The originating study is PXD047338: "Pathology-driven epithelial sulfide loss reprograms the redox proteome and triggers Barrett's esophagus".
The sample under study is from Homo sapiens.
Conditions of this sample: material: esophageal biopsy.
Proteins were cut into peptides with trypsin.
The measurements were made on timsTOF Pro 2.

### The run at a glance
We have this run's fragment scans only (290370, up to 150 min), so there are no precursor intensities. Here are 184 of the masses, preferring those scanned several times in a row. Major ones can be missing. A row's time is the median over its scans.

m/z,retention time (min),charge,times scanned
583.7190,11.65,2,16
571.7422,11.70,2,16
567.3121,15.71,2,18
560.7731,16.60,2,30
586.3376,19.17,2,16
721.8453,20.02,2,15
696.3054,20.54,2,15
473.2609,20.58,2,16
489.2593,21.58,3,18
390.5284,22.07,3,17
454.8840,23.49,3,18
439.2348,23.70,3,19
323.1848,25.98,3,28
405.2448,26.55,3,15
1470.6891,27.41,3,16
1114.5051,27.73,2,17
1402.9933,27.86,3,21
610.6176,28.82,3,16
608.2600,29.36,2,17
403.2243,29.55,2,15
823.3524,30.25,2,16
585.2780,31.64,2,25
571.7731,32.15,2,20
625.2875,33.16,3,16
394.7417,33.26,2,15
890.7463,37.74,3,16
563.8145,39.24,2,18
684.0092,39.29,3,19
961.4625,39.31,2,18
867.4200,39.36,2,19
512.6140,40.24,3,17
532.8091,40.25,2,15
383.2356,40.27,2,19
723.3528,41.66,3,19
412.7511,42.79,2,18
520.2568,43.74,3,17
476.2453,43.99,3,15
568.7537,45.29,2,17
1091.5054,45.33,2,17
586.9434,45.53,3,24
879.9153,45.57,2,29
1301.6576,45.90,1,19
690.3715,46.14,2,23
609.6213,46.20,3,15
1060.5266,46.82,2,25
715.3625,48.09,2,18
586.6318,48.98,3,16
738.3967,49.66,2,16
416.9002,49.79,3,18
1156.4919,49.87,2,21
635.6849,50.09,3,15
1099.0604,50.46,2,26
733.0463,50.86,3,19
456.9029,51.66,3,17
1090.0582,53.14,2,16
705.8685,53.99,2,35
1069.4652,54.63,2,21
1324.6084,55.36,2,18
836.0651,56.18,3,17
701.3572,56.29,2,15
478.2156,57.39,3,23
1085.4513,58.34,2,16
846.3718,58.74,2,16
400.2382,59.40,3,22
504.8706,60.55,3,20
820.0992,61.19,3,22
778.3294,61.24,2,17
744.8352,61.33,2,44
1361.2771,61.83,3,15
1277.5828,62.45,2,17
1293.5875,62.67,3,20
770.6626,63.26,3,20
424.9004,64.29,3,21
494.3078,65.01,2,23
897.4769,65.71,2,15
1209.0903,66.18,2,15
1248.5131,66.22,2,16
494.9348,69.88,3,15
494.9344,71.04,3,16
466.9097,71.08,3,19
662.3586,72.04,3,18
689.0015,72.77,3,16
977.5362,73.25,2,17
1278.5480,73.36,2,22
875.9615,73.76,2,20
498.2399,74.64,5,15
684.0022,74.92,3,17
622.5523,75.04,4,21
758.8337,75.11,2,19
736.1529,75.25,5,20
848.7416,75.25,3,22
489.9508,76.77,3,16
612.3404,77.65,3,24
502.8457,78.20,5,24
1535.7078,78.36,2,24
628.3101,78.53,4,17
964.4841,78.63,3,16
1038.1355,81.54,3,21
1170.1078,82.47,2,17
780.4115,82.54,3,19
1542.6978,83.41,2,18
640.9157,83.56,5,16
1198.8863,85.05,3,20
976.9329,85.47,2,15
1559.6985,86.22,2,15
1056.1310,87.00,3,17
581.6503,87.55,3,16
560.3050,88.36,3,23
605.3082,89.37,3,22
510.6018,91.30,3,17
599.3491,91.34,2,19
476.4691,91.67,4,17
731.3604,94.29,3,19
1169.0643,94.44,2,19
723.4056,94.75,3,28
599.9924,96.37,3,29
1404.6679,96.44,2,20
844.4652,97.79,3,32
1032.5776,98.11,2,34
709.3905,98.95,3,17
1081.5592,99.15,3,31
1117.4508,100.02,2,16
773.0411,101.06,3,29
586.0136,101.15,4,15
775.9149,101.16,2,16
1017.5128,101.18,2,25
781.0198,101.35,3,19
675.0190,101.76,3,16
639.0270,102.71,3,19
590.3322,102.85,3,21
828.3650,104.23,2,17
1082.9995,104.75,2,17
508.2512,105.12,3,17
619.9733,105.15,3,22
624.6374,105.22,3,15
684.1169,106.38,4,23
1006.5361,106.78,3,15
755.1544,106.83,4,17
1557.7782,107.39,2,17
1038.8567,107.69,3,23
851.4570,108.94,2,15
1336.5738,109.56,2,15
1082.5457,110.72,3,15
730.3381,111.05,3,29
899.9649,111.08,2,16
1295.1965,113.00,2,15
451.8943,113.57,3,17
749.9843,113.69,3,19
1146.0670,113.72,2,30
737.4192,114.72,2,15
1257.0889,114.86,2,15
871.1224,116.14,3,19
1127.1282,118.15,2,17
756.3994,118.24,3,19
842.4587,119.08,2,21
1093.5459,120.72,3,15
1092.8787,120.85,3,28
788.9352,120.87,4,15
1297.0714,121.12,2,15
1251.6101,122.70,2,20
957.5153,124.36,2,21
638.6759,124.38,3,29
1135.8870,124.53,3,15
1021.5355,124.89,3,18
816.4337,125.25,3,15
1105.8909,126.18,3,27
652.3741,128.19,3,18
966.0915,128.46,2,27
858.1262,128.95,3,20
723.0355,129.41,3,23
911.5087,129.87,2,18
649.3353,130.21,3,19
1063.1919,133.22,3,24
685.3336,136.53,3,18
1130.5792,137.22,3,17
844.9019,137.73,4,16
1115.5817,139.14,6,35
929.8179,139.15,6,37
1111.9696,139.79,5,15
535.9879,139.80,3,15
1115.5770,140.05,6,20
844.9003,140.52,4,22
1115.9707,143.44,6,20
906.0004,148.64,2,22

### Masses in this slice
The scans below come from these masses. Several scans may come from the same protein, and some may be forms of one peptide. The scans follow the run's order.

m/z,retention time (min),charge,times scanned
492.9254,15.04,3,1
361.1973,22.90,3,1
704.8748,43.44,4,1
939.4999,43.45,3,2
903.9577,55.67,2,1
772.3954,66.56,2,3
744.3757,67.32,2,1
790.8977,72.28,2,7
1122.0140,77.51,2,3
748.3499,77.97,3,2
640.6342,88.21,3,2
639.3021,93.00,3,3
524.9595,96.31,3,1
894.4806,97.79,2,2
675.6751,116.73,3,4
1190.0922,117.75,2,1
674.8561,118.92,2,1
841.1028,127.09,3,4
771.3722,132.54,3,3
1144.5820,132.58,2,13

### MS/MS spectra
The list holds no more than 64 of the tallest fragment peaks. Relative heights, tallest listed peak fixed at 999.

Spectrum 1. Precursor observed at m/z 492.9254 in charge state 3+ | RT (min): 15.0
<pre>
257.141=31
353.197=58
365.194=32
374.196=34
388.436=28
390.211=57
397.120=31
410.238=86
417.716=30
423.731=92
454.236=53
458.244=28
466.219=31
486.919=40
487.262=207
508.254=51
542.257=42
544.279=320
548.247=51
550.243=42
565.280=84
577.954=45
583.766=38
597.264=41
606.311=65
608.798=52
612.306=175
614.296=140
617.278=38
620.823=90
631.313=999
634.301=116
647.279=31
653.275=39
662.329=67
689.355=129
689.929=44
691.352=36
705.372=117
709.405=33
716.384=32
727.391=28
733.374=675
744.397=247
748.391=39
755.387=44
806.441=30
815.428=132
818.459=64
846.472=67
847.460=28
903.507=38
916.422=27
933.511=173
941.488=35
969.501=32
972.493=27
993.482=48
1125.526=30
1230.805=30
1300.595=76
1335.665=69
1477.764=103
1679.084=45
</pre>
Top candidate: VHRDGPALSGPQSR (prob. 0.99)
Interpreted peaks: 631.31 is y(6), 733.37 is b(7), 544.28 is y(5), 744.40 is y(7), 487.26 is y(4), 612.31 is y(12)-17^2+, 614.30 is y(6)-17, 815.43 is y(8), 689.36 is y(13)^2+, 705.37 is a(7), 423.73 is b(8)^2+, 620.82 is y(12)^2+, 565.28 is b(5), 846.47 is b(8), 662.33 is b(6), 818.46 is a(8), 390.21 is y(3), 508.25 is b(4), 548.25 is b(5)-17, 486.92 is precursor-18^3+, 969.50 is y(10), 458.24 is b(9)-18^2+, 972.49 is b(10)-18

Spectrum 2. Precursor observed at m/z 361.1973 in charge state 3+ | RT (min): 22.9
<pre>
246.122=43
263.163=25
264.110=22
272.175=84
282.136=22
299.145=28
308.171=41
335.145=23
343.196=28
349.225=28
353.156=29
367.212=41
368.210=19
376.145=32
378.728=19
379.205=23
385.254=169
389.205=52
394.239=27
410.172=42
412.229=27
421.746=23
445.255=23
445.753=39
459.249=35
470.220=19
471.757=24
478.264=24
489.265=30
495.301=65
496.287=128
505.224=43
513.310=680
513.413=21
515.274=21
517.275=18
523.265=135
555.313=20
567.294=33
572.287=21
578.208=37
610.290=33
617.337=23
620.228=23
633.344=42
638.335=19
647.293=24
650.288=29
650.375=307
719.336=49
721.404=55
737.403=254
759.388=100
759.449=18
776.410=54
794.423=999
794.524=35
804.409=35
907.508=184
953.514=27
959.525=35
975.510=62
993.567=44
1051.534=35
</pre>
Top candidate: SSLGSHQLPR (prob. 0.99)
Interpreted peaks: 794.42 is y(7), 513.31 is y(4), 650.38 is y(5), 737.40 is y(6), 907.51 is y(8), 385.25 is y(3), 496.29 is y(4)-17, 272.18 is y(2), 495.30 is y(4)-18, 776.41 is y(7)-18, 389.21 is y(7)-17^2+, 633.34 is y(5)-17, 489.27 is y(9)-17^2+, 353.16 is int SHQ, 335.15 is int SHQ-18, 445.26 is y(8)-18^2+, 379.21 is int HQL

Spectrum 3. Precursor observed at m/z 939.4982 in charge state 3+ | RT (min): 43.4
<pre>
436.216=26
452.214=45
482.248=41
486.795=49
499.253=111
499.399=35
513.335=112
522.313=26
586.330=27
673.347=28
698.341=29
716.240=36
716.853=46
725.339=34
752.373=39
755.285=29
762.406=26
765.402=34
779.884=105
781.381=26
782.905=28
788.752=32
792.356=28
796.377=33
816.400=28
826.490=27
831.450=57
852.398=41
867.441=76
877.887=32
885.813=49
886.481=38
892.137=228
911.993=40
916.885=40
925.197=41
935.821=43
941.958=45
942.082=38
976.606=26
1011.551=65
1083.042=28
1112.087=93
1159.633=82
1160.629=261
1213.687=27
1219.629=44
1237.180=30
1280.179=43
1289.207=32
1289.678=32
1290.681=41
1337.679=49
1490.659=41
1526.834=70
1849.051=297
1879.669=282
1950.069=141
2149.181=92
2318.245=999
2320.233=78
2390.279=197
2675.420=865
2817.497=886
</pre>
Top candidate: AAPSTAPAEATPPKPGEAEAPPKHPGVLK (prob. 0.90)
Interpreted peaks: 2318.25 is y(23), 1849.05 is y(18), 1950.07 is y(19), 513.34 is y(5), 499.25 is b(6), 1159.63 is y(23)^2+, 1526.83 is y(15), 486.80 is y(9)^2+, 1280.18 is y(26)-18^2+, 1290.68 is b(14), 796.38 is b(9), 1289.21 is y(26)^2+, 1237.18 is y(25)-17^2+, 522.31 is y(10)^2+

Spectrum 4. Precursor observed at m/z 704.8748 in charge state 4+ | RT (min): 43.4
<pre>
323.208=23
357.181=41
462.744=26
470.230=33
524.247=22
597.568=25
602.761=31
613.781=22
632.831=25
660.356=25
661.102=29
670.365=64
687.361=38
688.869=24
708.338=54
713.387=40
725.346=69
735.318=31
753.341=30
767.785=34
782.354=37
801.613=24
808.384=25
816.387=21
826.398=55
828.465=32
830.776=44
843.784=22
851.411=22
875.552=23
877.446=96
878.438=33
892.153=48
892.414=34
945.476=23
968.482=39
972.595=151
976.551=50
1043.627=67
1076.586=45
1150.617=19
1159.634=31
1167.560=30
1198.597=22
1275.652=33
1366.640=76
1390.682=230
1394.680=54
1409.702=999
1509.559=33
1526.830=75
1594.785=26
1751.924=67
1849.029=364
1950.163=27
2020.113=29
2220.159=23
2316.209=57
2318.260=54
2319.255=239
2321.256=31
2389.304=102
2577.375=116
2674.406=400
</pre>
Same neutral mass as scan 3, in a different charge state and at about the same time. Recurring here: scan 3's y(15), y(18), y(23) and y(23)^2+.
Top candidate: AAPSTAPAEATPPKPGEAEAPPKHPGVLK (prob. 0.90)
Interpreted peaks: 2674.41 is y(27), 1849.03 is y(18), 972.60 is y(9), 2577.38 is y(26), 2389.30 is y(24), 1526.83 is y(15), 1043.63 is y(10), 2318.26 is y(23), 892.15 is y(27)^3+, 830.78 is y(25)^3+, 357.18 is int APST, 968.48 is b(11), 878.44 is b(19)-18^2+, 1159.63 is y(23)^2+, 323.21 is int PPK, 875.55 is y(8), 1150.62 is y(23)-18^2+

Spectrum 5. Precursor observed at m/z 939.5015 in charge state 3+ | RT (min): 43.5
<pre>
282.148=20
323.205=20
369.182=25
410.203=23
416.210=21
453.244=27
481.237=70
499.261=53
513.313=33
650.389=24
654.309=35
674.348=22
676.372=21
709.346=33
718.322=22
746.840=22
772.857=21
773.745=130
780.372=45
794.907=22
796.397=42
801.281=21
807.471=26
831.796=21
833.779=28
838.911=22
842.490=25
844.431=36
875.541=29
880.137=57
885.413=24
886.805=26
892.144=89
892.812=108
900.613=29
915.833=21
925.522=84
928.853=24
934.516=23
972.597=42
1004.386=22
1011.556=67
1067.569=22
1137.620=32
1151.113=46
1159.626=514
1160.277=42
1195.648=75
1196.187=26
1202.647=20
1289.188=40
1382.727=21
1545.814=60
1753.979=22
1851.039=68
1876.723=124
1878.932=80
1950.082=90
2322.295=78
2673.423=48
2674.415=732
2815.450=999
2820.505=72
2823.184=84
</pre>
Same precursor as scan 3 and at about the same time. Shared peaks include scan 3's y(19), y(23)^2+ and y(26)^2+.
Top candidate: AAPSTAPAEATPPKPGEAEAPPKHPGVLK (prob. 0.90)
Interpreted peaks: 2674.42 is y(27), 1159.63 is y(23)^2+, 1950.08 is y(19), 892.14 is y(27)^3+, 481.24 is b(6)-18, 1151.11 is y(23)-17^2+, 972.60 is y(9), 1289.19 is y(26)^2+, 875.54 is y(8), 650.39 is y(6), 410.20 is b(5)-18, 323.21 is int PPK

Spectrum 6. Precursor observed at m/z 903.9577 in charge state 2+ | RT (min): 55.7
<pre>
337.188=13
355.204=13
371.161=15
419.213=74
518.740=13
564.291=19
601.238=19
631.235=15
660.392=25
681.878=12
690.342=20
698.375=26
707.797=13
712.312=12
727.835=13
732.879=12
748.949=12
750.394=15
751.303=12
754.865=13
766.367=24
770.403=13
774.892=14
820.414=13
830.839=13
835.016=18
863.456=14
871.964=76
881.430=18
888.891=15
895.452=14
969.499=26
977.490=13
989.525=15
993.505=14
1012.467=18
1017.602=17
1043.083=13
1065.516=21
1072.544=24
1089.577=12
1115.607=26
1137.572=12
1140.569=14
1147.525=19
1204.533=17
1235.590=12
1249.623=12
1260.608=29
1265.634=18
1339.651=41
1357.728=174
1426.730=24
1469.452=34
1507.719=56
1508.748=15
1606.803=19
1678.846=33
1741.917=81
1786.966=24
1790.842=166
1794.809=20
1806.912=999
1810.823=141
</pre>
Top candidate: SLVNQQSFQDIKPM(ox)R (prob. 0.55) / SLVNQQSFQDIKP(ox)MR (prob. 0.05)
These differ only in where the modification sits.
Interpreted peaks under the best match: 1806.91 is precursor, 871.96 is precursor-64^2+, 419.21 is y(3), 1507.72 is y(12), 1260.61 is b(11), 660.39 is y(5), 1147.53 is b(10), 1606.80 is y(13), 1265.63 is y(10), 895.45 is precursor-17^2+, 1137.57 is y(9)

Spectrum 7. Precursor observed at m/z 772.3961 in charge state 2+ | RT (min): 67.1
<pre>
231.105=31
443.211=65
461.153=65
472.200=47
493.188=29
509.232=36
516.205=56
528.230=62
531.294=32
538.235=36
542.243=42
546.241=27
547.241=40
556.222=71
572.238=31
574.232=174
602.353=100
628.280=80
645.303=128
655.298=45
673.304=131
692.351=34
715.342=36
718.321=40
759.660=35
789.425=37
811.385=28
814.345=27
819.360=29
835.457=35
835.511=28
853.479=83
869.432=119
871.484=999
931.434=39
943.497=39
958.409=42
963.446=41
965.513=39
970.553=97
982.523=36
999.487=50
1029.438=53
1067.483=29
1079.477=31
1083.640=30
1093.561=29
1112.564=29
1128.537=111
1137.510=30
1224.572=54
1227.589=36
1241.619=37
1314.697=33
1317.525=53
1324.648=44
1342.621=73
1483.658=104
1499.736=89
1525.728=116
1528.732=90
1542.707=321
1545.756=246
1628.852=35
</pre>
Top candidate: TEDDLVPTAPSLGTK (prob. 0.90)
Interpreted peaks: 871.48 is y(9), 574.23 is b(5), 673.30 is b(6), 602.35 is y(6), 970.55 is y(10), 853.48 is y(9)-18, 556.22 is b(5)-18, 461.15 is b(4), 443.21 is int DDLV, 655.30 is b(6)-18, 1083.64 is y(11), 546.24 is a(5)

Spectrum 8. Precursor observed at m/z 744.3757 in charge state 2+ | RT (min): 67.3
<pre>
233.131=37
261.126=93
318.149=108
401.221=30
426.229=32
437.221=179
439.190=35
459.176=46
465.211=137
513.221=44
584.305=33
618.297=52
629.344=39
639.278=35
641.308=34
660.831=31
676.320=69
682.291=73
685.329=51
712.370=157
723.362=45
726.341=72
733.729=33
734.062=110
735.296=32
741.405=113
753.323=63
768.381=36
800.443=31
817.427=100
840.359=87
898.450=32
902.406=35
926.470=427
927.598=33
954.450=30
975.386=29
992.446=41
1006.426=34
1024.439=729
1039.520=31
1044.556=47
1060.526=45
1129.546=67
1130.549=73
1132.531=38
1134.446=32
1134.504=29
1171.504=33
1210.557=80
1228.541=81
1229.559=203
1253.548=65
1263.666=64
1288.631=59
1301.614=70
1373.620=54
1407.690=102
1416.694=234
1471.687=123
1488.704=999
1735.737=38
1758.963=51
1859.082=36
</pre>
Top candidate: APQM(ox)NINIATWGR (prob. 0.90)
Interpreted peaks: 1416.69 is y(12), 817.43 is y(7), 1044.56 is y(9), 898.45 is b(8)

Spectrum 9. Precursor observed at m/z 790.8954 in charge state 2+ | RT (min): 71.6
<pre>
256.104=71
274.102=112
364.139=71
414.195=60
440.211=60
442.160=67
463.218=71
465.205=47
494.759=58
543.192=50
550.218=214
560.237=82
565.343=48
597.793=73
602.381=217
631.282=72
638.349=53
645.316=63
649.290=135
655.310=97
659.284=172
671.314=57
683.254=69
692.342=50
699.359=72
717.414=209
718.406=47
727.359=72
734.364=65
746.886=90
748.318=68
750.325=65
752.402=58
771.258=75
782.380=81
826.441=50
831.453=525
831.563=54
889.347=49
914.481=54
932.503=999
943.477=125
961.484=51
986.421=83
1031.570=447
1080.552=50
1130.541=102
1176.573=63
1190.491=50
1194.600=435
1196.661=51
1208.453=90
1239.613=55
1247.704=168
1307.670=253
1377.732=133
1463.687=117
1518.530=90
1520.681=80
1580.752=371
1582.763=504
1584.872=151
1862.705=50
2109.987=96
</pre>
Top candidate: DASLM(diox)VTNDGATILK (prob. 0.90)
Interpreted peaks: 932.50 is y(9), 831.45 is y(8), 1031.57 is y(10), 1194.60 is y(11), 1307.67 is y(12), 602.38 is y(6), 550.22 is b(5), 717.41 is y(7), 649.29 is b(6), 274.10 is b(3), 782.38 is precursor-17^2+, 631.28 is b(6)-18, 463.22 is int SLM(diox)V, 750.33 is b(7), 1176.57 is y(11)-18, 914.48 is y(9)-18, 1190.49 is b(12)-18

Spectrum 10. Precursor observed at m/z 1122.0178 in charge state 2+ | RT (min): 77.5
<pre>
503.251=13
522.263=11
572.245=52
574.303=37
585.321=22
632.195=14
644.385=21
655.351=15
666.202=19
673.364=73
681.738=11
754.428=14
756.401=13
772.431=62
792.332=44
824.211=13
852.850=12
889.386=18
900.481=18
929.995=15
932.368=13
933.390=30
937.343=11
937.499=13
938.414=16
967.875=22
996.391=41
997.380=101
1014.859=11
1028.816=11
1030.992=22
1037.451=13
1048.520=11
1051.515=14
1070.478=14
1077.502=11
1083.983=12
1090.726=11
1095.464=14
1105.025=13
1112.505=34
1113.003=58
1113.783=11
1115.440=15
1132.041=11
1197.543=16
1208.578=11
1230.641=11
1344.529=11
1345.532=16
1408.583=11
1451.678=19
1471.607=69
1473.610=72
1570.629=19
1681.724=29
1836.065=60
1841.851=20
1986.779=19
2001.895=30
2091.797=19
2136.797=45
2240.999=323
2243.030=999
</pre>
Top candidate: VAAQGFVVGAM(diox)TVGMGYSM(ox)YR (prob. 0.25) / VAAQGFVVGAMTVGM(diox)GYSM(ox)YR (prob. 0.10)
These differ only in where the modification sits.
Interpreted peaks under the best match: 2243.03 is precursor, 673.36 is b(7), 1471.61 is y(13), 772.43 is b(8), 1113.00 is precursor-18^2+, 572.25 is y(4), 792.33 is y(6), 574.30 is b(6), 2001.90 is y(18), 1841.85 is b(19)-64, 1451.68 is b(15), 900.48 is b(10), 655.35 is b(7)-18, 754.43 is b(8)-18

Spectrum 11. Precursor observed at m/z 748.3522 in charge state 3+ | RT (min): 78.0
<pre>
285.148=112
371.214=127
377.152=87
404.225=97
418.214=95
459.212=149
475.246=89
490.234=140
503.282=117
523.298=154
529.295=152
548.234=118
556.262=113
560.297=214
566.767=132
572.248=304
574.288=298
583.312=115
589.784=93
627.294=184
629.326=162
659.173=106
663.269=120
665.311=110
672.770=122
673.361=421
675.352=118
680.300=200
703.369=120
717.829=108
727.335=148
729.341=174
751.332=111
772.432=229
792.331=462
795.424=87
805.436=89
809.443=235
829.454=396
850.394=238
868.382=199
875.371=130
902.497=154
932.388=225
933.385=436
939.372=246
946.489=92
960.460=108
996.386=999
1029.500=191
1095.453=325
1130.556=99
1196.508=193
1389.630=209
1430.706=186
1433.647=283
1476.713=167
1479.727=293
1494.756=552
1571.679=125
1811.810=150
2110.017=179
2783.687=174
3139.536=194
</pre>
Top candidate: VAAQGFVVGAM(ox)TVGM(diox)GYSMYR (prob. 0.35)
Interpreted peaks: 996.39 is y(8), 673.36 is b(7), 829.45 is b(9), 1095.45 is y(9), 574.29 is b(6), 939.37 is y(7), 772.43 is b(8), 1196.51 is y(10), 1029.50 is b(11)-18, 663.27 is y(11)-18^2+, 548.23 is y(9)^2+, 556.26 is y(4), 1130.56 is b(12)-18

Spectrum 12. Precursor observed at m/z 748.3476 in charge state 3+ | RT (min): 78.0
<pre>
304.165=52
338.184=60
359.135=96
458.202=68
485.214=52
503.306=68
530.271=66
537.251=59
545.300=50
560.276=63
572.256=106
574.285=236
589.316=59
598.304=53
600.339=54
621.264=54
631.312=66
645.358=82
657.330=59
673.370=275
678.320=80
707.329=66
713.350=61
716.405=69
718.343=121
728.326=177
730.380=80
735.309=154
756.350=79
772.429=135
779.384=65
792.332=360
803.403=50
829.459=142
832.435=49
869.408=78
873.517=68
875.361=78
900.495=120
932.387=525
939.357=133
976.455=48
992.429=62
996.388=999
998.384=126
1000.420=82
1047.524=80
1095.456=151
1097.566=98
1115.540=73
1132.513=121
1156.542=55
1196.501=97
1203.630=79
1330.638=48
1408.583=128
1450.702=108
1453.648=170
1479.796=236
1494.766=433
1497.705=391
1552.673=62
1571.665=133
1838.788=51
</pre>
Top candidate: VAAQGFVVGAM(ox)TVGMGYSM(diox)YR (prob. 0.20) / VAAQGFVVGAM(ox)TVGM(diox)GYSMYR (prob. 0.15)
These differ only in where the modification sits.
Interpreted peaks under the best match: 996.39 is y(8), 673.37 is b(7), 1095.46 is y(9), 829.46 is b(9), 772.43 is b(8), 939.36 is y(7), 900.50 is b(10), 1196.50 is y(10), 1047.52 is b(11), 1552.67 is y(14)-18, 992.43 is y(18)-18^2+, 338.18 is y(2), 304.17 is int GFV

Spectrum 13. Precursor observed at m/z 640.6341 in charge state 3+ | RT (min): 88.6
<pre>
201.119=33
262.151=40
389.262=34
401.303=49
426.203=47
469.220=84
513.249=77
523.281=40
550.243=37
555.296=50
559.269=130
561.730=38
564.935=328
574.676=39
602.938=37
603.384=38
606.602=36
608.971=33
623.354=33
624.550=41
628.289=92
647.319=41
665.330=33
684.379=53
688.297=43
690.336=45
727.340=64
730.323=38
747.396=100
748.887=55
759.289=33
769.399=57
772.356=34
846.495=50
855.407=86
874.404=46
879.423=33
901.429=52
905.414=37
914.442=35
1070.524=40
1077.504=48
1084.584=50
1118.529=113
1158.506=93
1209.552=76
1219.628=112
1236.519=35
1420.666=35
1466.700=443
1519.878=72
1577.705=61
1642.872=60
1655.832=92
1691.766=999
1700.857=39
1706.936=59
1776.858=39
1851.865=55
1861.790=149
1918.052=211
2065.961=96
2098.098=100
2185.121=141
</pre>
Top candidate: IDPQTGW(kyn)PFFVDHNSR (prob. 0.55)
Interpreted peaks: 1691.77 is y(14), 1466.70 is y(12), 1118.53 is y(9), 628.29 is y(5), 513.25 is y(4), 727.34 is y(6), 1577.71 is y(13)-17, 874.40 is y(7), 262.15 is y(2), 602.94 is y(15)^3+, 201.12 is a(2)

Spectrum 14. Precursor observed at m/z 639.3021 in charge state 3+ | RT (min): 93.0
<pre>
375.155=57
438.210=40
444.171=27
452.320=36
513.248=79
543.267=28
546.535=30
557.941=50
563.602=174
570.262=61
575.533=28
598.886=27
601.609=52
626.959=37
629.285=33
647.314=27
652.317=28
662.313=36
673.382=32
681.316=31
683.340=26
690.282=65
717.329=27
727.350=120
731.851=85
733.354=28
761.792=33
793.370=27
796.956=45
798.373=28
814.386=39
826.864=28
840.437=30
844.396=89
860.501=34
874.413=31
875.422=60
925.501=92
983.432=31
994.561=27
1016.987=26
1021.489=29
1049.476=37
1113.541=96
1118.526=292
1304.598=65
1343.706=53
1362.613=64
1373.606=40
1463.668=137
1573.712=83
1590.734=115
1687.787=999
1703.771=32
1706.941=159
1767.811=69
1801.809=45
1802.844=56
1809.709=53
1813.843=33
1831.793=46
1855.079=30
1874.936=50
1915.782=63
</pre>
Top candidate: IDPQTGWPFFVDHNSR (prob. 0.99)
Interpreted peaks: 1687.79 is y(14), 1118.53 is y(9), 727.35 is y(6), 1590.73 is y(13), 844.40 is y(14)^2+, 731.85 is y(12)^2+, 1573.71 is y(13)-17, 513.25 is y(4), 1304.60 is y(10), 570.26 is int PQTGW, 1802.84 is y(15), 601.61 is y(15)^3+, 874.41 is y(7), 681.32 is y(11)^2+, 1021.49 is y(8), 798.37 is b(7)

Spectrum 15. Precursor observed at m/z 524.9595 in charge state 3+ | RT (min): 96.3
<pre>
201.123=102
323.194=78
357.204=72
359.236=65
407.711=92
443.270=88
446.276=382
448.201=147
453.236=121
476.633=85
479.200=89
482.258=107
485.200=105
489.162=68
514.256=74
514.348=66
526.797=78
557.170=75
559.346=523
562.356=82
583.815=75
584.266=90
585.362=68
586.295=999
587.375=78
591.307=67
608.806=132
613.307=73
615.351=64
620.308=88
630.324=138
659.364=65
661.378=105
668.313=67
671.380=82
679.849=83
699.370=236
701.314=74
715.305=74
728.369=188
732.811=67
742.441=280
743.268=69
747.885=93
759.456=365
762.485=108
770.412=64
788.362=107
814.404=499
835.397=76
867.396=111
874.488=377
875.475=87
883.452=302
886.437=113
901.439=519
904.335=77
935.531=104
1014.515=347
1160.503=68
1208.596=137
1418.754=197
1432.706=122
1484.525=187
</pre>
Top candidate: SRNLDLDSIIAEVK (prob. 0.85)
Interpreted peaks: 586.30 is b(5), 559.35 is y(5), 901.44 is b(8), 814.40 is b(7), 874.49 is y(8), 759.46 is y(7), 1014.52 is b(9), 742.44 is y(7)-17, 699.37 is b(6), 201.12 is int SI, 407.71 is b(7)^2+, 671.38 is a(6), 591.31 is b(11)-17^2+

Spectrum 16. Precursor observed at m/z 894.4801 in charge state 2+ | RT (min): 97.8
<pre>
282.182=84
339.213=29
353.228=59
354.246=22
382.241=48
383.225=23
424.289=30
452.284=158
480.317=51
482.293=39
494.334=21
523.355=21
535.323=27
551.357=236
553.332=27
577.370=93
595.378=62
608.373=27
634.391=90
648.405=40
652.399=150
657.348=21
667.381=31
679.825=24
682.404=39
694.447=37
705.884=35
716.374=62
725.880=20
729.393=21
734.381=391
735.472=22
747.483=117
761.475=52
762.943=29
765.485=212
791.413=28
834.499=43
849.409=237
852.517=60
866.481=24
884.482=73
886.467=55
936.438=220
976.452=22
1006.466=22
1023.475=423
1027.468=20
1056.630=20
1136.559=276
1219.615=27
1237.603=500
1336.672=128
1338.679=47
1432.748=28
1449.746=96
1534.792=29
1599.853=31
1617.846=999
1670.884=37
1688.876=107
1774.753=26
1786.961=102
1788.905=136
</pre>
Top candidate: VAPALVTLSSDPEFSVR (prob. 0.99)
Interpreted peaks: 1617.85 is y(15), 1237.60 is y(11), 1023.48 is y(9), 734.38 is y(6), 1136.56 is y(10), 849.41 is y(7), 551.36 is b(6), 936.44 is y(8), 765.49 is b(8), 452.28 is b(5), 652.40 is b(7), 1336.67 is y(12), 747.48 is b(8)-18, 1688.88 is y(16), 1449.75 is y(13), 634.39 is b(7)-18, 282.18 is int PAL, 595.38 is int PALVTL, 716.37 is y(6)-18, 852.52 is b(9), 834.50 is b(9)-18, 482.29 is int PALVT, 1670.88 is y(16)-18, 1599.85 is y(15)-18, 424.29 is a(5), 1432.75 is y(13)-17, 523.36 is a(6)

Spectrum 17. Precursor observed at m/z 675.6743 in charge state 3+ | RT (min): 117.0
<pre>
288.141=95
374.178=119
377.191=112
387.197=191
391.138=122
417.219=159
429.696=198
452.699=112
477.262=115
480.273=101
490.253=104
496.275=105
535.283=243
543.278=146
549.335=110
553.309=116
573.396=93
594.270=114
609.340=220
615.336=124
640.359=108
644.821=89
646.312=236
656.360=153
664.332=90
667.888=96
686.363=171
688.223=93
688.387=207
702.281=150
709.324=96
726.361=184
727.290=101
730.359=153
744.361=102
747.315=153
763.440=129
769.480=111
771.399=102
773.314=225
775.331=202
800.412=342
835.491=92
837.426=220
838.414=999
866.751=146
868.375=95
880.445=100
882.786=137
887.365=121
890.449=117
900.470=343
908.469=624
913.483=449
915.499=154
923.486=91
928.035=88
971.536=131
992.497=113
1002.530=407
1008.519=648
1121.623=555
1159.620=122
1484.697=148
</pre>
Top candidate: EGTIGDM(ox)AILGITESFQVK (prob. 0.60)
Interpreted peaks: 838.41 is y(7), 1008.52 is y(9), 1121.62 is y(10), 773.31 is b(8)-18, 609.34 is y(11)-17^2+, 702.28 is b(7)-18

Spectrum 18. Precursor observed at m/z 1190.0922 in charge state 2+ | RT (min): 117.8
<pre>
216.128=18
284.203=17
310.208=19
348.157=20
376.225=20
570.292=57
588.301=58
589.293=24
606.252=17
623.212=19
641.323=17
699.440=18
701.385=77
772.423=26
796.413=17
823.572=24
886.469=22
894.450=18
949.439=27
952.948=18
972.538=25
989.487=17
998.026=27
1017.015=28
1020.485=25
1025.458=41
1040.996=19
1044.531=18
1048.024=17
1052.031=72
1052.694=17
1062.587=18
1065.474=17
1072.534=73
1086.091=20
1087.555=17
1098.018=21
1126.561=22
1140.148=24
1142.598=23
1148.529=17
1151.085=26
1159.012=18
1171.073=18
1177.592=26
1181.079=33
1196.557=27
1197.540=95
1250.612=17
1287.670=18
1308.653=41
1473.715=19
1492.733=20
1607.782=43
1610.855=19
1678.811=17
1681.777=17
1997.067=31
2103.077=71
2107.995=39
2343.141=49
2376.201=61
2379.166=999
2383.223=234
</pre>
Top candidate: M(diox)LPTIIADNAGYDSADLVAQLR (prob. 0.40)
Interpreted peaks: 2379.17 is precursor, 701.39 is b(6), 1072.53 is b(10), 1052.03 is y(20)^2+, 2103.08 is y(20), 588.30 is b(5), 570.29 is b(5)-18, 1607.78 is y(15), 1181.08 is precursor-18^2+, 772.42 is b(7), 972.54 is y(9), 1492.73 is y(14), 699.44 is y(6), 1044.53 is a(10), 1087.56 is y(10), 1250.61 is y(11), 1678.81 is y(16)

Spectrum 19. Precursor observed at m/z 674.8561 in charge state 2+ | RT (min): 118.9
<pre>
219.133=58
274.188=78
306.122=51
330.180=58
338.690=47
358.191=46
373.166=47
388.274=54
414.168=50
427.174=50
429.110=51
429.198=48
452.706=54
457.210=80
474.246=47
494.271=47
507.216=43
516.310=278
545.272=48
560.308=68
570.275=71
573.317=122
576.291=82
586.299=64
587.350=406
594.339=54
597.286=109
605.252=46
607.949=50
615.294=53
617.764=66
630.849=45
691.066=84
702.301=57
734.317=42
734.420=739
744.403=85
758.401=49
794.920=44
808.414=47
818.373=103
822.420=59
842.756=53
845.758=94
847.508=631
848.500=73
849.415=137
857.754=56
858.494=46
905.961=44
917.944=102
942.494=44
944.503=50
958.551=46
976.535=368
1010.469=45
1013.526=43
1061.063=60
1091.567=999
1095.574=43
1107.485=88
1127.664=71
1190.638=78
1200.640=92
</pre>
Top candidate: ASVDELFAEIVR (prob. 0.99)
Interpreted peaks: 1091.57 is y(9), 734.42 is y(6), 847.51 is y(7), 587.35 is y(5), 976.54 is y(8), 516.31 is y(4), 597.29 is b(6)-18, 274.19 is y(2), 1190.64 is y(10), 615.29 is b(6), 373.17 is b(4), 958.55 is y(8)-18

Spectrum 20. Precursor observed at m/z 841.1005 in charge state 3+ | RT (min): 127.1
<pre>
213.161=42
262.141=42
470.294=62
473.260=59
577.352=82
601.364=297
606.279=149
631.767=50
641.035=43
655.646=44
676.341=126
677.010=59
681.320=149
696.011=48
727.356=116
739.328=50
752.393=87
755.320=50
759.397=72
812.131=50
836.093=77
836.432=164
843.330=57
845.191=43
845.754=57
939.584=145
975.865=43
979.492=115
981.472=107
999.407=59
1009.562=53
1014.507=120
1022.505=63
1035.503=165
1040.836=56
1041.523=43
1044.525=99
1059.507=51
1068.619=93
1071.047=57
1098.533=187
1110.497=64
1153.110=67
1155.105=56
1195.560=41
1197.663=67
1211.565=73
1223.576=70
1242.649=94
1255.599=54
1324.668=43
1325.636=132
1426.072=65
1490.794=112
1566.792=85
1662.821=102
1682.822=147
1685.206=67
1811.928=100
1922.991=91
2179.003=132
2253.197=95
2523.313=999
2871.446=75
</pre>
Top candidate: AW(diox)RDPDEPVLLEEPVVLALAEK (prob. 0.35)
Interpreted peaks: 606.28 is b(10)^2+, 939.58 is y(9), 727.36 is b(12)^2+, 1068.62 is y(10), 1211.57 is b(10), 1197.66 is y(11), 1022.51 is b(18)-18^2+, 470.29 is y(9)^2+, 999.41 is b(8), 755.32 is b(6)-18, 1324.67 is b(11)

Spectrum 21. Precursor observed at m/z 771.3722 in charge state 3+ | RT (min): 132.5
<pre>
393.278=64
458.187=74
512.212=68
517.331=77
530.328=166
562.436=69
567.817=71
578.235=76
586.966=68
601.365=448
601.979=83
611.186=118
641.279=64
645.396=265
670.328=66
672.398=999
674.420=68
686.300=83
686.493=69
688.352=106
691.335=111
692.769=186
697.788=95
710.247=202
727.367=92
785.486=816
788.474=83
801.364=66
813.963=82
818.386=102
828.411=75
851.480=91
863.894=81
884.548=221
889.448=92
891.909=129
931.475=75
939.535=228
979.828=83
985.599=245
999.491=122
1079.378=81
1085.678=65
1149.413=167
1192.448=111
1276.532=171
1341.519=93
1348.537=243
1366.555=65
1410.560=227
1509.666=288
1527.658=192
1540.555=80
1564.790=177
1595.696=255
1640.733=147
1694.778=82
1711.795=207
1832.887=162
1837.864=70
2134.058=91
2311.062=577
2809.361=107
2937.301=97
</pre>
Top candidate: VQDDEVGDGTTSVTVLAAELLR and an aluminium ion in place of three protons (+23.958 Da), position not fixed by the fragments (prob. 0.40)
Interpreted peaks: 672.40 is y(6), 785.49 is y(7), 601.37 is y(5), 985.60 is y(9), 1410.56 is b(14)-18, 884.55 is y(8), 710.25 is b(6), 1527.66 is b(15), 530.33 is y(4), 1640.73 is b(16), 611.19 is b(5), 851.48 is y(17)^2+, 458.19 is b(4)

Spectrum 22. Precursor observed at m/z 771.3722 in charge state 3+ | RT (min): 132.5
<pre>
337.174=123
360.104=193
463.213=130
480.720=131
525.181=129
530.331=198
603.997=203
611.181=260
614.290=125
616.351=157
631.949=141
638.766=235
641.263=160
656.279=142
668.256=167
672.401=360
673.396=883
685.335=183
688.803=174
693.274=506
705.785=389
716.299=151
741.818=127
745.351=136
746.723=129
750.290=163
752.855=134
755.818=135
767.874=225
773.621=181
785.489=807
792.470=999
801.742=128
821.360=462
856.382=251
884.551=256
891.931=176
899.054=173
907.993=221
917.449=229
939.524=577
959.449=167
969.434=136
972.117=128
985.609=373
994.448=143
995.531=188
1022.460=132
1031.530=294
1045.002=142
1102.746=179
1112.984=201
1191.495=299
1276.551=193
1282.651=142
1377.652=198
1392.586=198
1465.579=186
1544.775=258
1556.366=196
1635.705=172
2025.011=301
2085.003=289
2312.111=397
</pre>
Top candidate: VQDDEVGDGTTSVTVLAAELLR with an aluminium ion in place of three protons (+23.958 Da) (unlocalised) (prob. 0.40)
Interpreted peaks: 785.49 is y(7), 2312.11 is precursor, 985.61 is y(9), 672.40 is y(6), 2085.00 is y(20), 611.18 is b(5), 884.55 is y(8), 530.33 is y(4)

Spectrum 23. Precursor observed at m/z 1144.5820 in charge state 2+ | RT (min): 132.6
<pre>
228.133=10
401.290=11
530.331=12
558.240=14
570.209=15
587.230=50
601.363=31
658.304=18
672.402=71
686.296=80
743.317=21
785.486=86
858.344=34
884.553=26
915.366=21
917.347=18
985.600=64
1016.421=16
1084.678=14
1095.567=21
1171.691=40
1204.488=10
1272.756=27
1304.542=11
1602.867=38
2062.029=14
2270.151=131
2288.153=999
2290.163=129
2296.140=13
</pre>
Top candidate: VQDDEVGDGTTSVTVLAAELLR (prob. 0.99)
Interpreted peaks: 2288.15 is precursor, 785.49 is y(7), 686.30 is b(6), 672.40 is y(6), 985.60 is y(9), 587.23 is b(5), 1171.69 is y(11), 1602.87 is y(16), 858.34 is b(8), 601.36 is y(5), 1272.76 is y(12), 884.55 is y(8), 743.32 is b(7), 915.37 is b(9), 658.30 is a(6), 1016.42 is b(10), 570.21 is b(5)-17, 1084.68 is y(10), 530.33 is y(4), 401.29 is y(3), 228.13 is b(2), 1204.49 is b(12)

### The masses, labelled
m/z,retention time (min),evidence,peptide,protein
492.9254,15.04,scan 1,VHRDGPALSGPQSR,TYMP
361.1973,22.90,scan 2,SSLGSHQLPR,BAG3
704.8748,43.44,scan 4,AAPSTAPAEATPPKPGEAEAPPKHPGVLK,BAG3
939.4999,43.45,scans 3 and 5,AAPSTAPAEATPPKPGEAEAPPKHPGVLK,BAG3
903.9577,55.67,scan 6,SLVNQQSFQDIKPM(ox)R (uncertain),"RAP2B (or a close relative), if the peptide is right"
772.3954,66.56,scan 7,TEDDLVPTAPSLGTK,DAPP1
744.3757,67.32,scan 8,APQM(ox)NINIATWGR,PKN2
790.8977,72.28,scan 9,DASLM(diox)VTNDGATILK,CCT2
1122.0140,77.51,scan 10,VAAQGFVVGAM(diox)TVGMGYSM(ox)YR (only a guess),"HIGD1A, if the peptide is right"
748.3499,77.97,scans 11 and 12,VAAQGFVVGAM(ox)TVGM(diox)GYSMYR (only a guess),"HIGD1A, if the peptide is right"
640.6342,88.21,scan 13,IDPQTGW(kyn)PFFVDHNSR (uncertain),"BAG3, if the peptide is right"
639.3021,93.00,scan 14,IDPQTGWPFFVDHNSR,BAG3
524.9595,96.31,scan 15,SRNLDLDSIIAEVK,"KRT2 (or a close relative), a contaminant"
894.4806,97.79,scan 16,VAPALVTLSSDPEFSVR,RELCH
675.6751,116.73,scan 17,EGTIGDM(ox)AILGITESFQVK (uncertain),"CCT2, if the peptide is right"
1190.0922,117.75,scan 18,M(diox)LPTIIADNAGYDSADLVAQLR (only a guess),"CCT2, if the peptide is right"
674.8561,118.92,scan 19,ASVDELFAEIVR,RAP2B
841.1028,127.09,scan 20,AW(diox)RDPDEPVLLEEPVVLALAEK (only a guess),"AKR1A1, if the peptide is right"
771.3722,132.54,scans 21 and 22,"VQDDEVGDGTTSVTVLAAELLR plus an aluminium ion in place of three protons (+23.958 Da), site not determined (only a guess)","CCT2, if the peptide is right"
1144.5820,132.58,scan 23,VQDDEVGDGTTSVTVLAAELLR,CCT2

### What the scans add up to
- Scans 2, 3, 4, 5 and 14: 3 peptides of BAG family molecular chaperone regulator 3 (BAG3, O95817). These scans cover residues 30-45, 194-203 and 396-424 of its 575 residues. Scan 13 may belong here too.
- Scans 9 and 23: 2 peptides of T-complex protein 1 subunit beta (CCT2, P78371). These scans cover residues 58-72 and 90-111 of its 535 residues. Scans 17, 18, 21 and 22 may belong here too.